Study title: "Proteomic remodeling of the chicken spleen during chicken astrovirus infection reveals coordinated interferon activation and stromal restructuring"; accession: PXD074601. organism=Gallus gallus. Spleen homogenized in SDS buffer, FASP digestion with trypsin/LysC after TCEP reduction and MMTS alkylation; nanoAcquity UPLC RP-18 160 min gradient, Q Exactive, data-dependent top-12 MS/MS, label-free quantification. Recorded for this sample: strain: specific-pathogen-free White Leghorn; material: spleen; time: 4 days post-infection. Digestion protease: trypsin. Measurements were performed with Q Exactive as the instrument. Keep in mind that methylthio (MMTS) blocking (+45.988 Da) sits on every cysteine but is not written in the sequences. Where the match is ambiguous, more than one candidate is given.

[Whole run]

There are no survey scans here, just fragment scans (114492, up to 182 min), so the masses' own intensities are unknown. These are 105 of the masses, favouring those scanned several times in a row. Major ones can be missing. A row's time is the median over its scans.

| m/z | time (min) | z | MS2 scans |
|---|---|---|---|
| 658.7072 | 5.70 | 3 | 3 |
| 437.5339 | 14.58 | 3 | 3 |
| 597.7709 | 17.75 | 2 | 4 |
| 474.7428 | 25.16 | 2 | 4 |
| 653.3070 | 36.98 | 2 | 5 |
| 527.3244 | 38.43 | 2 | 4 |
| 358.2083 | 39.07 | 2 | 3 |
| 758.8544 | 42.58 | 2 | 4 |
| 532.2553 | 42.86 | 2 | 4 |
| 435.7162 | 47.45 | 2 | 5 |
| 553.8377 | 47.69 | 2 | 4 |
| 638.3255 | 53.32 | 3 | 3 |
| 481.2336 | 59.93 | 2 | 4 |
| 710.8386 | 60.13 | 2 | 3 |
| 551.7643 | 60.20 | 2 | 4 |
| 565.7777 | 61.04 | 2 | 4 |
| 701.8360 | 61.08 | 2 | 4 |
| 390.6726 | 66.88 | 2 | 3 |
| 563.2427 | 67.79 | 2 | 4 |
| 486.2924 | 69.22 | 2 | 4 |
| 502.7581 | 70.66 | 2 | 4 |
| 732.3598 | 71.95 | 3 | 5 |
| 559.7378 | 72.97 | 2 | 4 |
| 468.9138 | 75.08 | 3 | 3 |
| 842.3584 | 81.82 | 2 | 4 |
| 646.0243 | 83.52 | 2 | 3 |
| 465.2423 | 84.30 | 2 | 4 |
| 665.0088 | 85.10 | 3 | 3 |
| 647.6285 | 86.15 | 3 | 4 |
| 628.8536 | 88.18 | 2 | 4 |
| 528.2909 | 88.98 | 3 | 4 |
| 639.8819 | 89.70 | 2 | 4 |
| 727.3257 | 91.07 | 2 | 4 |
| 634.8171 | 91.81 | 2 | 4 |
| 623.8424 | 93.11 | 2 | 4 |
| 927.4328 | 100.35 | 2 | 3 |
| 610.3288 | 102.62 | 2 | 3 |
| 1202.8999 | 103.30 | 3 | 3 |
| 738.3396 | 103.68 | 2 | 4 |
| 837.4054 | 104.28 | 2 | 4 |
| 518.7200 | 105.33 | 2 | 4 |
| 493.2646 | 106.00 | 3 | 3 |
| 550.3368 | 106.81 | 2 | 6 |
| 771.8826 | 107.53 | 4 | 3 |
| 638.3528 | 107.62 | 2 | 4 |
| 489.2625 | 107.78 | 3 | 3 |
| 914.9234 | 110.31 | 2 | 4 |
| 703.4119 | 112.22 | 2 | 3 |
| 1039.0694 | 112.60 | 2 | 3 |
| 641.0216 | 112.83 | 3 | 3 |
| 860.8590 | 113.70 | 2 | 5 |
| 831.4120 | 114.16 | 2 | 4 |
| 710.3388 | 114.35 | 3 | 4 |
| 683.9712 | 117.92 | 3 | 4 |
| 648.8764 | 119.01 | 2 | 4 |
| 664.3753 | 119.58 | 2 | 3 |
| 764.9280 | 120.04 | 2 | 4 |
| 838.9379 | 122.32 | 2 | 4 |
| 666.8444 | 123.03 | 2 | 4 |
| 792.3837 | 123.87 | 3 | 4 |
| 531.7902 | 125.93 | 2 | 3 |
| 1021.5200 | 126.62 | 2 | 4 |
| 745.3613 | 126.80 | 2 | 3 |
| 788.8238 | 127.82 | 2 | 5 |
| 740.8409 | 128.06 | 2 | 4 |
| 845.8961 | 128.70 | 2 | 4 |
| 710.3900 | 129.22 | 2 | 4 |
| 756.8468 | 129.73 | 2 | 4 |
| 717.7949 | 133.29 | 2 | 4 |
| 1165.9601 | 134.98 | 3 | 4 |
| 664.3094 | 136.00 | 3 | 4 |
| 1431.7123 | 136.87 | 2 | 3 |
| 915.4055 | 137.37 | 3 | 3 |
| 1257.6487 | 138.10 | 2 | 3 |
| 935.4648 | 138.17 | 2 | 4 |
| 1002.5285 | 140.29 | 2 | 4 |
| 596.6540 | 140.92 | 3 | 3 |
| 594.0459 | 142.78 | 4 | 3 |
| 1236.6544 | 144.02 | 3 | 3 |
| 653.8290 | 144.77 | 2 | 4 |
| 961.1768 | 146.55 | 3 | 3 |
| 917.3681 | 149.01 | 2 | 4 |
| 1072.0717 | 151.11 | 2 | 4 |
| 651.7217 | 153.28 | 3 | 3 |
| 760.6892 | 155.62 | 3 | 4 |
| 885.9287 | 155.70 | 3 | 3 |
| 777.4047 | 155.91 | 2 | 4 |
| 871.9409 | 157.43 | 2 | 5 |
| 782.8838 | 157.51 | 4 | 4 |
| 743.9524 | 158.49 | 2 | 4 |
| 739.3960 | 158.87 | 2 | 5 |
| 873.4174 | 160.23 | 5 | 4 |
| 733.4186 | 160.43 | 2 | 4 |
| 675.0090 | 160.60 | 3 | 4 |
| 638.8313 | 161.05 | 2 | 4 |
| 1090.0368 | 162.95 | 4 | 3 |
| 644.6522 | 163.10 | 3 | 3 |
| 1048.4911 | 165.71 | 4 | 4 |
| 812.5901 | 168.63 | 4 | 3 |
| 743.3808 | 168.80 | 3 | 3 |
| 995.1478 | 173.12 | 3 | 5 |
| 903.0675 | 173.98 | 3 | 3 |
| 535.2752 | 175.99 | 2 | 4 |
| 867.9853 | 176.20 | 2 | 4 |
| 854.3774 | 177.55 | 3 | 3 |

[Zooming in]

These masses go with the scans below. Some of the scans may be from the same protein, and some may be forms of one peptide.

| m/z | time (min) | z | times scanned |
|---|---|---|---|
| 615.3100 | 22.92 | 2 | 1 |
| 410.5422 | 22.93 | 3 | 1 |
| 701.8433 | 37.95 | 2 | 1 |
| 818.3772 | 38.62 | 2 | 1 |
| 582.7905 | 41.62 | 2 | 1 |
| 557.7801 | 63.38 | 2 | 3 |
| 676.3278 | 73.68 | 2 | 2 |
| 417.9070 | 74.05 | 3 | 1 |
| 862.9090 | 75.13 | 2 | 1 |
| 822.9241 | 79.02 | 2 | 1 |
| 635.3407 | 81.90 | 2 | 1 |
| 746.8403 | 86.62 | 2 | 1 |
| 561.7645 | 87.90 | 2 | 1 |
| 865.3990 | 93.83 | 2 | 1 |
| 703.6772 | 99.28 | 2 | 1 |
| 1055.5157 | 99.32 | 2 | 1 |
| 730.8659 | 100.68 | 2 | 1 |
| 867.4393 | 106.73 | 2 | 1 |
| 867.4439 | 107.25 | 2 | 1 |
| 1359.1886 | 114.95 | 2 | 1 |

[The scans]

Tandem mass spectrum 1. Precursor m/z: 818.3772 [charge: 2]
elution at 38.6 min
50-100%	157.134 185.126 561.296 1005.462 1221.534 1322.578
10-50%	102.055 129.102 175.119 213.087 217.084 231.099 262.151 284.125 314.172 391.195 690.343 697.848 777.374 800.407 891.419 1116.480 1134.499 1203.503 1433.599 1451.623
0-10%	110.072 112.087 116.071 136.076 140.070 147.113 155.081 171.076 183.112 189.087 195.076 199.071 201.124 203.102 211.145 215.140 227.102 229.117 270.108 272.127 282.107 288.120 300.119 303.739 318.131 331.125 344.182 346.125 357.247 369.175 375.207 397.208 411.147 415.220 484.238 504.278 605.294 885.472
Interpretation: ALETSENNSEGLESR, near certain
Fragment annotation: {"imm E": 102.055, "imm R-NH3": 112.087, "a2": 157.134, "TS-H2O internal": 171.076, "y1": 175.119, "b2": 185.126, "TS internal": 189.087, "SE-H2O internal": 199.071, "ET-CO internal": 203.102, "ET-H2O internal": 213.087, "SE internal": 217.084, "ET internal": 231.099, "y2": 262.151, "ETS-H2O internal": 300.119, "b3": 314.172, "ETS internal": 318.131, "SEN internal": 331.125, "LET internal": 344.182, "y3": 391.195, "b4-H2O": 397.208, "b4": 415.220, "b5-H2O": 484.238, "y4": 504.278, "y5": 561.296, "y6": 690.343, "y7": 777.374, "y8": 891.419, "y9": 1005.462, "y10-H2O": 1116.480, "y10": 1134.499, "y11": 1221.534, "y12": 1322.578, "y13-H2O": 1433.599, "y13": 1451.623}

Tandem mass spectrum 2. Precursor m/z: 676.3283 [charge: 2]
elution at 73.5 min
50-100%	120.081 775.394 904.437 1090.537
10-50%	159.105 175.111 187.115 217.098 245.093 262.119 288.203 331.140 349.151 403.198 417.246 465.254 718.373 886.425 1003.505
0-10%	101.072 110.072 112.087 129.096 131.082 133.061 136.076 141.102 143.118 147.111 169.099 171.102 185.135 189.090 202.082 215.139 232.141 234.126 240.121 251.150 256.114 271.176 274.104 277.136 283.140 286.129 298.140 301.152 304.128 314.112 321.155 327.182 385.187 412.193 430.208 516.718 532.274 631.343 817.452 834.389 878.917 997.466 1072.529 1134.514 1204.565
Interpretation: FNSVEGSVDELR, near certain
Fragment annotation: {"imm R-NH3": 112.087, "imm F": 120.081, "NS internal": 202.082, "a2": 234.126, "b2-NH3": 245.093, "b2": 262.119, "y2-NH3": 271.176, "EGS internal": 274.104, "NSV-H2O internal": 283.140, "y2": 288.203, "NSV internal": 301.152, "a3": 321.155, "b3-H2O": 331.140, "b3": 349.151, "y3": 417.246, "b4-H2O": 430.208, "y4": 532.274, "y5": 631.343, "y6": 718.373, "y7": 775.394, "y8-H2O": 886.425, "y8": 904.437, "y9": 1003.505, "y10-H2O": 1072.529, "y10": 1090.537}

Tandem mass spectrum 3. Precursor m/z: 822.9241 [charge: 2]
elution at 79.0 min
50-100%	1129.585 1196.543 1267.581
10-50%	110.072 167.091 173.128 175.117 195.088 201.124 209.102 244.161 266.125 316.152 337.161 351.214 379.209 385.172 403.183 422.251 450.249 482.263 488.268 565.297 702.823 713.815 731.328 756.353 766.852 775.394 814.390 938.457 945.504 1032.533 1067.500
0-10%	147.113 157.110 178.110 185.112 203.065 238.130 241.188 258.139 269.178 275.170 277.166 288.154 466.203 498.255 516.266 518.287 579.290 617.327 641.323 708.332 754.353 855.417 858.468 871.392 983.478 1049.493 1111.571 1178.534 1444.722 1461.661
Interpretation: SISDLPSSGALQDVQK, near certain
Fragment annotation: {"y1": 147.113, "a2": 173.128, "b2": 201.124, "y2": 275.170, "b3": 288.154, "ISD internal": 316.152, "b4-H2O": 385.172, "b4": 403.183, "a5": 488.268, "b5-H2O": 498.255, "b5": 516.266, "y11++": 565.297, "y5": 617.327, "y8": 858.468, "y9": 945.504, "y10": 1032.533, "y11-H2O": 1111.571, "y11": 1129.585, "y14": 1444.722}
Probable second peptide in the scan: IAGHAEEYGAETLER [z=2] - b4 379.209, b5 450.249, b6 579.290, b7 708.332, y7 775.394, b8 871.392, y8 938.457, y9 1067.500, y10 1196.543, y11 1267.581, y13 1461.661

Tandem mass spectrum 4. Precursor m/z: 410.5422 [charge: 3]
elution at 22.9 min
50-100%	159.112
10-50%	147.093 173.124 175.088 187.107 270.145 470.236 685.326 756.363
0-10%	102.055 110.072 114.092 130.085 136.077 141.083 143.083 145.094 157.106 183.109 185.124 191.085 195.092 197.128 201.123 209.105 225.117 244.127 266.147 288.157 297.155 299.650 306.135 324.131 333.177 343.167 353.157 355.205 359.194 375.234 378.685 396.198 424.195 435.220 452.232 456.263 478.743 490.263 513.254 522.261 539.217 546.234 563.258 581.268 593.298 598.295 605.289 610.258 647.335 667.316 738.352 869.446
Interpretation: SVSSIASQHGEK, near certain
Fragment annotation: {"imm E": 102.055, "imm H": 110.072, "y1-NH3": 130.085, "a2": 159.112, "b2": 187.107, "SI internal": 201.123, "SSI-H2O internal": 270.145, "SSI internal": 288.157, "y5++": 299.650, "HGE internal": 324.131, "y3": 333.177, "y6++": 343.167, "SQH internal": 353.157, "SSIA internal": 359.194, "y7++": 378.685, "ASQH internal": 424.195, "y4": 470.236, "y9++": 478.743, "y10-H2O++": 513.254, "y10++": 522.261, "y5-NH3": 581.268, "y5": 598.295, "y6-H2O": 667.316, "y6": 685.326, "y7-H2O": 738.352, "y7": 756.363, "y8": 869.446}

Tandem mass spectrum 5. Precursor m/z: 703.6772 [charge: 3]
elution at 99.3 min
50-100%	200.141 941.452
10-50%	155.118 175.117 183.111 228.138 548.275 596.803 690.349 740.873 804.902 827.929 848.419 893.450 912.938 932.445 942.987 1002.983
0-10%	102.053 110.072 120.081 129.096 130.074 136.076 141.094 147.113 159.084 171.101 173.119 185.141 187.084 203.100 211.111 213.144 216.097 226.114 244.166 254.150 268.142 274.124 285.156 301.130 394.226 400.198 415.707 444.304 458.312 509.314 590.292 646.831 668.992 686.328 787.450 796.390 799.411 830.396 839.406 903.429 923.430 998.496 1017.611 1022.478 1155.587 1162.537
Interpretation: NLGESQTSLYNDVEDLRR, near certain
Fragment annotation: {"imm Y": 136.076, "y1": 175.117, "a2": 200.141, "b2-NH3": 211.111, "SQ internal": 216.097, "b3": 285.156, "y6++": 394.226, "y3": 444.304, "y9++": 590.292, "y10++": 646.831, "y11++": 690.349, "y12++": 740.873, "y13-NH3++": 796.390, "y13++": 804.902, "y14-H2O++": 839.406, "y14++": 848.419, "y15++": 912.938, "y16-H2O++": 932.445, "y16++": 941.452, "y8-H2O": 998.496}

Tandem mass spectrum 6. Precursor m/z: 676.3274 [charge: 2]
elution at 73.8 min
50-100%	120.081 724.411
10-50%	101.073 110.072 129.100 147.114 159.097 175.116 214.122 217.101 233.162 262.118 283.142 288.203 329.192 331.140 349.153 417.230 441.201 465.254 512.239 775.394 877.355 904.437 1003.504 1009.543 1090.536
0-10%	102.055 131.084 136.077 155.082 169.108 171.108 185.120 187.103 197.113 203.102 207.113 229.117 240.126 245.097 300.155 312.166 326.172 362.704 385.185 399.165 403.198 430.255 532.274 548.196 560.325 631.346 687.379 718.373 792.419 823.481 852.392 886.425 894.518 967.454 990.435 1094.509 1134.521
The same precursor as scan 2 and at about the same time. Recurring here: that scan's y2, y4, y5, y6, y7, y8, y9 and y10.
Interpretation: FNSVEGSVDELR, near certain
Fragment annotation: {"imm E": 102.055, "imm F": 120.081, "y1": 175.116, "b2": 262.118, "y2": 288.203, "b3-H2O": 331.140, "b3": 349.153, "y4": 532.274, "y5": 631.346, "y6": 718.373, "y7": 775.394, "y8-H2O": 886.425, "y8": 904.437, "y9": 1003.504, "y10": 1090.536}

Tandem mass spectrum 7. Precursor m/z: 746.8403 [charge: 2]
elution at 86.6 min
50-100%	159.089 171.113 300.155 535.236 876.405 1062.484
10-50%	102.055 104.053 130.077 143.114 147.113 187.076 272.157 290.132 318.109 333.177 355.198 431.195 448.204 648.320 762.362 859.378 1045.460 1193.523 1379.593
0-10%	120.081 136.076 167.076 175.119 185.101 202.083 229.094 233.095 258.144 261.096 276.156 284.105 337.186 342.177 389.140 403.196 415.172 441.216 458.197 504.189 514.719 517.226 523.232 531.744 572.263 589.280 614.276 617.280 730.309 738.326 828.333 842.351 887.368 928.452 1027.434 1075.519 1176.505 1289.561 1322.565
Interpretation: LGEMWNNLSDGEK, near certain
Fragment annotation: {"imm E": 102.055, "imm M": 104.053, "y1": 147.113, "imm W": 159.089, "b2": 171.113, "NN internal": 229.094, "y2-H2O": 258.144, "a3": 272.157, "y2": 276.156, "b3": 300.155, "GEM internal": 318.109, "y3": 333.177, "NNL internal": 342.177, "WNN internal": 415.172, "b4": 431.195, "y4": 448.204, "GEMW internal": 504.189, "y5-H2O": 517.226, "y9-NH3++": 523.232, "y9++": 531.744, "y5": 535.236, "a5": 589.280, "b5": 617.280, "y6": 648.320, "precursor-NH3++": 738.326, "y7": 762.362, "b7-NH3": 828.333, "y8-NH3": 859.378, "y8": 876.405, "y9": 1062.484, "y10-NH3": 1176.505, "y10": 1193.523, "y11": 1322.565, "y12": 1379.593}

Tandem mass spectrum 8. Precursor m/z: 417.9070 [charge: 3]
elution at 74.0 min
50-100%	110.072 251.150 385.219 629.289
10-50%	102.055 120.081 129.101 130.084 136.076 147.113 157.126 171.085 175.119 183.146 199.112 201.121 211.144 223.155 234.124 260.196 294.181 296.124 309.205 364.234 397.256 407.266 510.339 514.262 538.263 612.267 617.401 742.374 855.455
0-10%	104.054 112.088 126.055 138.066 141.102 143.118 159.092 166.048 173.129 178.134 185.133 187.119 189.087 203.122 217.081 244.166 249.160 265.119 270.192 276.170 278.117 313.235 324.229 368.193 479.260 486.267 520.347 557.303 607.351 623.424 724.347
Interpretation: RLDEDLLHIK, near certain
Fragment annotation: {"imm E": 102.055, "imm H": 110.072, "imm R-NH3": 112.088, "y1-H2O": 129.101, "y1-NH3": 130.084, "y1": 147.113, "LH-CO internal": 223.155, "LH internal": 251.150, "y2": 260.196, "b2": 270.192, "LLH internal": 364.234, "b3-NH3": 368.193, "b3": 385.219, "y3": 397.256, "DLLH internal": 479.260, "a4": 486.267, "y4": 510.339, "b4": 514.262, "b5-NH3": 612.267, "y5": 623.424, "b5": 629.289, "b6": 742.374, "b7": 855.455}

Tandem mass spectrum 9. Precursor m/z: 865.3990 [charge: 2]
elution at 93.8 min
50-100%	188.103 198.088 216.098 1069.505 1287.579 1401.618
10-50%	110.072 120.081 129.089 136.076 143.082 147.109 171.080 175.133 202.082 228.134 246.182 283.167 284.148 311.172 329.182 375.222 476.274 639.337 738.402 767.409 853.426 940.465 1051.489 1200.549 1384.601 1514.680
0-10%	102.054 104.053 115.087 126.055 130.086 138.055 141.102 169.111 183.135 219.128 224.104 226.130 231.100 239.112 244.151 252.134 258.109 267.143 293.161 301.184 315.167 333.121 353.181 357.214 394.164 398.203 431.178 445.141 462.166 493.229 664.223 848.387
Interpretation: NTINSMESDVYTEVK, near certain
Fragment annotation: {"imm E": 102.054, "imm M": 104.053, "y1-NH3": 130.086, "imm Y": 136.076, "a2": 188.103, "b2-H2O": 198.088, "NS internal": 202.082, "b2": 216.098, "IN internal": 228.134, "y2": 246.182, "a3": 301.184, "b3-H2O": 311.172, "INS internal": 315.167, "b3": 329.182, "NSM internal": 333.121, "y3-H2O": 357.214, "y3": 375.222, "YTE internal": 394.164, "ESDV internal": 431.178, "NSME internal": 462.166, "y4": 476.274, "VYTE internal": 493.229, "y5": 639.337, "y6": 738.402, "y7": 853.426, "y8": 940.465, "y9-H2O": 1051.489, "y9": 1069.505, "y10": 1200.549, "y11": 1287.579, "y12-NH3": 1384.601, "y12": 1401.618}

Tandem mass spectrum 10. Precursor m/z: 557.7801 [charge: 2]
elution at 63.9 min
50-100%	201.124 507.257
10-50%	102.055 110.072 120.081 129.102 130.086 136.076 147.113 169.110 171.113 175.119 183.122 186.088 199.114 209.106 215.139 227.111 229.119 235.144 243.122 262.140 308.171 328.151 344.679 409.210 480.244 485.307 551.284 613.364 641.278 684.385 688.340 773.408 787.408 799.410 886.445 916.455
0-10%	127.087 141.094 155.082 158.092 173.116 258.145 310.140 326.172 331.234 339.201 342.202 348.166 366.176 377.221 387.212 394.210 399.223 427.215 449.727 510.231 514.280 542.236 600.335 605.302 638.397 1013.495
Interpretation: DLSDGIHMVK, near certain
Fragment annotation: {"imm H": 110.072, "y1-H2O": 129.102, "y1-NH3": 130.086, "y1": 147.113, "a2": 201.124, "b2": 229.119, "GIH internal": 308.171, "y3": 377.221, "y4": 514.280, "y6": 684.385, "y7": 799.410, "y8": 886.445}

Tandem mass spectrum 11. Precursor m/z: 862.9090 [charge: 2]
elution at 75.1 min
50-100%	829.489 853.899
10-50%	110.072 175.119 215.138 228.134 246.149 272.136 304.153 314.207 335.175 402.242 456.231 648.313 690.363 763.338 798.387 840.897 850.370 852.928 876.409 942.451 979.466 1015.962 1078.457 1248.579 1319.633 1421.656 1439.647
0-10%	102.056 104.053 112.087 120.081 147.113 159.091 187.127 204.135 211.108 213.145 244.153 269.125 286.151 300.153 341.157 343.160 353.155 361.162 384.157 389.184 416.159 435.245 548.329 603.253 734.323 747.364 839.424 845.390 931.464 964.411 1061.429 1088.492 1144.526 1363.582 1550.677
Interpretation: ERDFTSLENTVEER, very likely
Fragment annotation: {"a1": 102.056, "imm R-NH3": 112.087, "imm F": 120.081, "y1": 175.119, "b2-NH3": 269.125, "b2": 286.151, "y6": 747.364, "y13++": 798.387, "precursor-H2O++": 853.899, "y7": 876.409, "b12": 1421.656}

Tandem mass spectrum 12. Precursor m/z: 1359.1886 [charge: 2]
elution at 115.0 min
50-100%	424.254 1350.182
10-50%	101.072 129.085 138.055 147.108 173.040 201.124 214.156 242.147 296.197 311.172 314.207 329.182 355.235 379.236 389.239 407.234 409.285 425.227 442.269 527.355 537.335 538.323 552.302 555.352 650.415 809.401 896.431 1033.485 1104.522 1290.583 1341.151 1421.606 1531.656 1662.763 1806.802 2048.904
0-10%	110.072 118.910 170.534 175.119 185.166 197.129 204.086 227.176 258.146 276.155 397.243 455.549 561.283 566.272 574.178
Interpretation: QISILLNQGSLQMGEAHSQEYLEK at M+1, near certain
Fragment annotation: {"a1": 101.072, "imm H": 110.072, "IS internal": 201.124, "a2": 214.156, "IL internal": 227.176, "b2": 242.147, "y2-H2O": 258.146, "y2": 276.155, "ISI-H2O internal": 296.197, "b3-H2O": 311.172, "ISI internal": 314.207, "b3": 329.182, "y3": 389.239, "b4-H2O": 424.254, "b4": 442.269, "a5": 527.355, "b5-H2O": 537.335, "b5-NH3": 538.323, "y4": 552.302, "b5": 555.352, "b6-H2O": 650.415, "y6": 809.401, "y7": 896.431, "y8": 1033.485, "y9": 1104.522, "y11": 1290.583, "precursor-NH3++": 1350.182, "y12": 1421.606, "y13-H2O": 1531.656, "y14": 1662.763, "y16": 1806.802, "y18": 2048.904}

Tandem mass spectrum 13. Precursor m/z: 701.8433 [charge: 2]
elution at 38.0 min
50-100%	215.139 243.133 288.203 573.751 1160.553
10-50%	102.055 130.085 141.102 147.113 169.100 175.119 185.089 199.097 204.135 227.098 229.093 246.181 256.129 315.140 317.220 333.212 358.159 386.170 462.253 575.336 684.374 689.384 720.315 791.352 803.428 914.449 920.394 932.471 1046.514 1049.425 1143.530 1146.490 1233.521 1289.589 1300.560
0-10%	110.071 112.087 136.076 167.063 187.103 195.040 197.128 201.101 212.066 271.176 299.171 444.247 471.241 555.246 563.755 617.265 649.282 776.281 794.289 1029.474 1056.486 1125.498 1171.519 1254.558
Interpretation: IENNENNLESVK, near certain
Fragment annotation: {"imm E": 102.055, "y1-NH3": 130.085, "y1": 147.113, "a2": 215.139, "NN internal": 229.093, "b2": 243.133, "y2": 246.181, "y3": 333.212, "y4-H2O": 444.247, "y4": 462.253, "y5": 575.336, "y6": 689.384, "y7": 803.428, "y8-H2O": 914.449, "y8": 932.471, "y9-NH3": 1029.474, "y9": 1046.514, "y10-NH3": 1143.530, "y10": 1160.553, "y11": 1289.589}

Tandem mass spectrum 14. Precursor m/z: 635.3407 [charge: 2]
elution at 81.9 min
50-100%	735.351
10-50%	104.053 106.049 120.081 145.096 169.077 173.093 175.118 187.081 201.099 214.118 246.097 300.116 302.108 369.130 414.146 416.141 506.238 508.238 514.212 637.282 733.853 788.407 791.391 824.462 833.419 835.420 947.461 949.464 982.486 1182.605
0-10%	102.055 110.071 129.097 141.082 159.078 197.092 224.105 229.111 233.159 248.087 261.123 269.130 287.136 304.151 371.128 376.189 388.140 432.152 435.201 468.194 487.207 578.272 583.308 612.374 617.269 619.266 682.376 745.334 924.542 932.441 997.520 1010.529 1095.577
Interpretation: TAVDSLVSYSVK at M+1, toss-up
Fragment annotation: {"a2": 145.096, "b2": 173.093, "y5": 583.308, "y6": 682.376, "y9": 997.520}

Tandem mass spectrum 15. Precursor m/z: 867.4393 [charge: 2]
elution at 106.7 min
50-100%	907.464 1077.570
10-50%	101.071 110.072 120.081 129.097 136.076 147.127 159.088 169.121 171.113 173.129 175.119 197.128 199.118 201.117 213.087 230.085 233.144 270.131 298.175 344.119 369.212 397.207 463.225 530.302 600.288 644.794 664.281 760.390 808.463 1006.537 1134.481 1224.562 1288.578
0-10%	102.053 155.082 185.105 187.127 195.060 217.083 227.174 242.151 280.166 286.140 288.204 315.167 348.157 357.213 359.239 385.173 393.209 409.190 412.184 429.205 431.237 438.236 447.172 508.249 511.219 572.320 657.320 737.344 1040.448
Interpretation: SINDNIAVFTEVQQR, very likely
Fragment annotation: {"imm Q": 101.071, "imm F": 120.081, "a2": 173.129, "y1": 175.119, "b3": 315.167, "NDN internal": 344.119, "b4-H2O": 412.184, "y3": 431.237, "y4": 530.302, "b6": 657.320, "y6": 760.390, "y7": 907.464, "y8": 1006.537, "y9": 1077.570}

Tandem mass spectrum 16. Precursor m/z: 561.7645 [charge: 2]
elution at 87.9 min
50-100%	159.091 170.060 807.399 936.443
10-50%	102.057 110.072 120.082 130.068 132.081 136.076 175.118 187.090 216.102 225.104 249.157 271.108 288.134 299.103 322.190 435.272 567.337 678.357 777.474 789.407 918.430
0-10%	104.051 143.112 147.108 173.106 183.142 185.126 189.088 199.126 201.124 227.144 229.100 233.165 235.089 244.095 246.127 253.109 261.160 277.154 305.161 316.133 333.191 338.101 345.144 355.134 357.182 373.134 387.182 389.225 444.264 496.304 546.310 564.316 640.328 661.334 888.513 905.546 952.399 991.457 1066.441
Interpretation: WEENELFR, near certain
Fragment annotation: {"imm E": 102.057, "imm F": 120.082, "imm W": 159.091, "y1": 175.118, "LF-CO internal": 233.165, "EN internal": 244.095, "LF internal": 261.160, "a2": 288.134, "y2-NH3": 305.161, "b2": 316.133, "y2": 322.190, "EEN internal": 373.134, "y3": 435.272, "y4-H2O": 546.310, "y4": 564.316, "y5-NH3": 661.334, "y5": 678.357, "y6": 807.399, "y7-H2O": 918.430, "y7": 936.443}

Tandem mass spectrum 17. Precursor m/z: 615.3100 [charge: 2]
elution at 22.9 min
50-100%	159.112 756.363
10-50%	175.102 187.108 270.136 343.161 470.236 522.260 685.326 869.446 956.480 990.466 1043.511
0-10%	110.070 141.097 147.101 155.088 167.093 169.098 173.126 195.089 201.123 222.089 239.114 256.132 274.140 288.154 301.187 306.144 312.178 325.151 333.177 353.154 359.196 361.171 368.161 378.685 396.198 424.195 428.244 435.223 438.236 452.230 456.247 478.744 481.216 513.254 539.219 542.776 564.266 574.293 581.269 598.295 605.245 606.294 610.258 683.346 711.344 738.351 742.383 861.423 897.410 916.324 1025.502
Same neutral mass as scan 4, in a different charge state and at about the same time. Recurring here: scan 4's y4, y5, y6, y7, y7++, y8, y9++ and y10++.
Interpretation: SVSSIASQHGEK, near certain
Fragment annotation: {"imm H": 110.070, "a2": 159.112, "HG-CO internal": 167.093, "b2-H2O": 169.098, "b2": 187.108, "HG internal": 195.089, "SI internal": 201.123, "b3-H2O": 256.132, "b3": 274.140, "SSI internal": 288.154, "y3": 333.177, "SQH internal": 353.154, "b4": 361.171, "y7++": 378.685, "ASQH internal": 424.195, "y8++": 435.223, "y4-H2O": 452.230, "b5-H2O": 456.247, "y4": 470.236, "y9++": 478.744, "y10-H2O++": 513.254, "y10++": 522.260, "y5-NH3": 581.269, "y5": 598.295, "y6": 685.326, "y7-H2O": 738.351, "y7": 756.363, "y8": 869.446, "y9": 956.480, "y10-H2O": 1025.502, "y10": 1043.511}

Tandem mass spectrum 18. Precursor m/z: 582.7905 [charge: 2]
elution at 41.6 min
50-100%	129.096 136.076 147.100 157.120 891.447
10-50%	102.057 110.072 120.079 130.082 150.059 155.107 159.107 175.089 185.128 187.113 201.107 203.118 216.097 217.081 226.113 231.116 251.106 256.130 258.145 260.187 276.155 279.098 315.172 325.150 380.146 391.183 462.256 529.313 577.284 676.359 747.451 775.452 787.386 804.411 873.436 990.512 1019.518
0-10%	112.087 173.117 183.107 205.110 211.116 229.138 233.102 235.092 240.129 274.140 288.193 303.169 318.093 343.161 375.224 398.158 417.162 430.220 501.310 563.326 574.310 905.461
Interpretation: SSVSQVDSDLK, near certain
Fragment annotation: {"b3-H2O": 256.130, "b3": 274.140, "DSD internal": 318.093, "b4-H2O": 343.161, "y3": 375.224, "VDSD internal": 417.162, "y4": 462.256, "y5": 577.284, "y7-NH3": 787.386, "y7": 804.411, "y8-H2O": 873.436, "y8": 891.447, "y9": 990.512}

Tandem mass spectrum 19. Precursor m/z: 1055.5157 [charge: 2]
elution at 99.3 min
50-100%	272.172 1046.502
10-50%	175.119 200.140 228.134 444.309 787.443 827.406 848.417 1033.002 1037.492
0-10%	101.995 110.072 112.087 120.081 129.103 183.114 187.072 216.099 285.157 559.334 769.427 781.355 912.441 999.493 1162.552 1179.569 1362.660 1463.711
Interpretation: NLGESQTSLYNDVEDLRR at M+1, very likely
Fragment annotation: {"imm R-NH3": 112.087, "y1": 175.119, "GE internal": 187.072, "a2": 200.140, "SQ internal": 216.099, "b2": 228.134, "b3": 285.157, "y3": 444.309, "y4": 559.334, "y6-H2O": 769.427, "y6": 787.443, "y14++": 848.417, "b9-H2O": 912.441, "y8-NH3": 999.493, "precursor-NH3++": 1046.502, "y9-NH3": 1162.552, "y9": 1179.569, "y11-NH3": 1362.660, "y12-NH3": 1463.711}

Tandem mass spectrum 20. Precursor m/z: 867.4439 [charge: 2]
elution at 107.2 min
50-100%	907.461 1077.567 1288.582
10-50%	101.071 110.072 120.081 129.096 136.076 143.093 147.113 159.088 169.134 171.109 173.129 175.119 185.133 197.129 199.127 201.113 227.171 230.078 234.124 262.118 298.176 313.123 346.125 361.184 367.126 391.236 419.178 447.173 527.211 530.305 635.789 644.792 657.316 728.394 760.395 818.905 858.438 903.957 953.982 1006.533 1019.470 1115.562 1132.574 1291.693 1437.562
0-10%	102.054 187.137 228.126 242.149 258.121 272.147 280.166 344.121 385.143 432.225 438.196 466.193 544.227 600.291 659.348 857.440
Same precursor as scan 15. Recurring here: that scan's b6, y1, y4, y6, y7, y8 and y9.
Interpretation: SINDNIAVFTEVQQR, near certain
Fragment annotation: {"imm Q": 101.071, "imm E": 102.054, "imm F": 120.081, "a2": 173.129, "y1": 175.119, "NDN internal": 344.121, "b5-NH3": 527.211, "y4": 530.305, "b6": 657.316, "y5": 659.348, "y6": 760.395, "precursor-H2O++": 858.438, "y7": 907.461, "y8": 1006.533, "y9": 1077.567}

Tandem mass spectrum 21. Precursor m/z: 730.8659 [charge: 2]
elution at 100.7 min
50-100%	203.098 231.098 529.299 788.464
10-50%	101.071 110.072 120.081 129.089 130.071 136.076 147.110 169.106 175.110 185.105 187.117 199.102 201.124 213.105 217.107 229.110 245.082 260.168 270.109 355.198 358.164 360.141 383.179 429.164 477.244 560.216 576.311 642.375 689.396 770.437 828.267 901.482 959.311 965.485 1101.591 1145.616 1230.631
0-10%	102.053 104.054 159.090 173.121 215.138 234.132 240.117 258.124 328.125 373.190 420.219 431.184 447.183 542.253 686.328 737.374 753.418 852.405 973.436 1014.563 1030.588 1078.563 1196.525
Interpretation: TEESIMQLPGDIK, near certain
Fragment annotation: {"imm Q": 101.071, "imm M": 104.054, "y1": 147.110, "b2": 231.098, "PGD internal": 270.109, "b3": 360.141, "IMQ internal": 373.190, "b4-H2O": 429.164, "y5": 529.299, "b5-H2O": 542.253, "y6": 642.375, "y7-NH3": 753.418, "y7": 770.437, "y8": 901.482, "y9": 1014.563, "y10": 1101.591, "y11": 1230.631}

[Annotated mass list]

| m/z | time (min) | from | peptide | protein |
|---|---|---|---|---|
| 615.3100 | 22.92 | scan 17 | SVSSIASQHGEK | Cytoskeleton associated protein 4 (A0A8V0YFA7) |
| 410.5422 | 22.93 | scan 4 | SVSSIASQHGEK | Cytoskeleton associated protein 4 (A0A8V0YFA7) |
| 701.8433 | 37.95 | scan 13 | IENNENNLESVK | Cytoskeleton associated protein 4 (A0A8V0YFA7) |
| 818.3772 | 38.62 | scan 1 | ALETSENNSEGLESR | Cytoskeleton associated protein 4 (A0A8V0YFA7) |
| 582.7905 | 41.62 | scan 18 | SSVSQVDSDLK | Cytoskeleton associated protein 4 (A0A8V0YFA7) |
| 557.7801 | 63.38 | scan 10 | DLSDGIHMVK | Cytoskeleton associated protein 4 (A0A8V0YFA7) |
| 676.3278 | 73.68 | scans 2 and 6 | FNSVEGSVDELR | Cytoskeleton associated protein 4 (A0A8V0YFA7) |
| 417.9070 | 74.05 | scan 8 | RLDEDLLHIK | Cytoskeleton associated protein 4 (A0A8V0YFA7) |
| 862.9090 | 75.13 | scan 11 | ERDFTSLENTVEER | Cytoskeleton associated protein 4 (A0A8V0YFA7) |
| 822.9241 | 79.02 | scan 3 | SISDLPSSGALQDVQK | Cytoskeleton associated protein 4 (A0A8V0YFA7) |
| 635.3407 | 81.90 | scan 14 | TAVDSLVSYSVK at M+1 (uncertain) | Cytoskeleton associated protein 4 (A0A8V0YFA7), if the peptide is right |
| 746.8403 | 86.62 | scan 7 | LGEMWNNLSDGEK | HMGB3 |
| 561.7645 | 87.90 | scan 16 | WEENELFR | Cytoskeleton associated protein 4 (A0A8V0YFA7) |
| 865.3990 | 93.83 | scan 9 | NTINSMESDVYTEVK | Cytoskeleton associated protein 4 (A0A8V0YFA7) |
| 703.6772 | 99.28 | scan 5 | NLGESQTSLYNDVEDLRR | Cytoskeleton associated protein 4 (A0A8V0YFA7) |
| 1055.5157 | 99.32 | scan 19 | NLGESQTSLYNDVEDLRR at M+1 | Cytoskeleton associated protein 4 (A0A8V0YFA7) |
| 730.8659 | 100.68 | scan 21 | TEESIMQLPGDIK | Cytoskeleton associated protein 4 (A0A8V0YFA7) |
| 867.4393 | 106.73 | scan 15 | SINDNIAVFTEVQQR | Cytoskeleton associated protein 4 (A0A8V0YFA7) |
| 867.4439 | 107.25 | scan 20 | SINDNIAVFTEVQQR | Cytoskeleton associated protein 4 (A0A8V0YFA7) |
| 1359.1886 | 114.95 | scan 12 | QISILLNQGSLQMGEAHSQEYLEK at M+1 | Cytoskeleton associated protein 4 (A0A8V0YFA7) |

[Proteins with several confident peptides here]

- Scans 1, 2, 3, 4, 5, 6, 8, 9, 10, 11, 12, 13, 15, 16, 17, 18, 19, 20 and 21: 15 peptides of Cytoskeleton associated protein 4 (A0A8V0YFA7). These scans cover residues 40-49, 53-66, 73-87, 138-152, 185-207, 213-220, 222-236, 246-257, 299-379 and 395-406 of its 430 residues. Scan 14 may belong here too.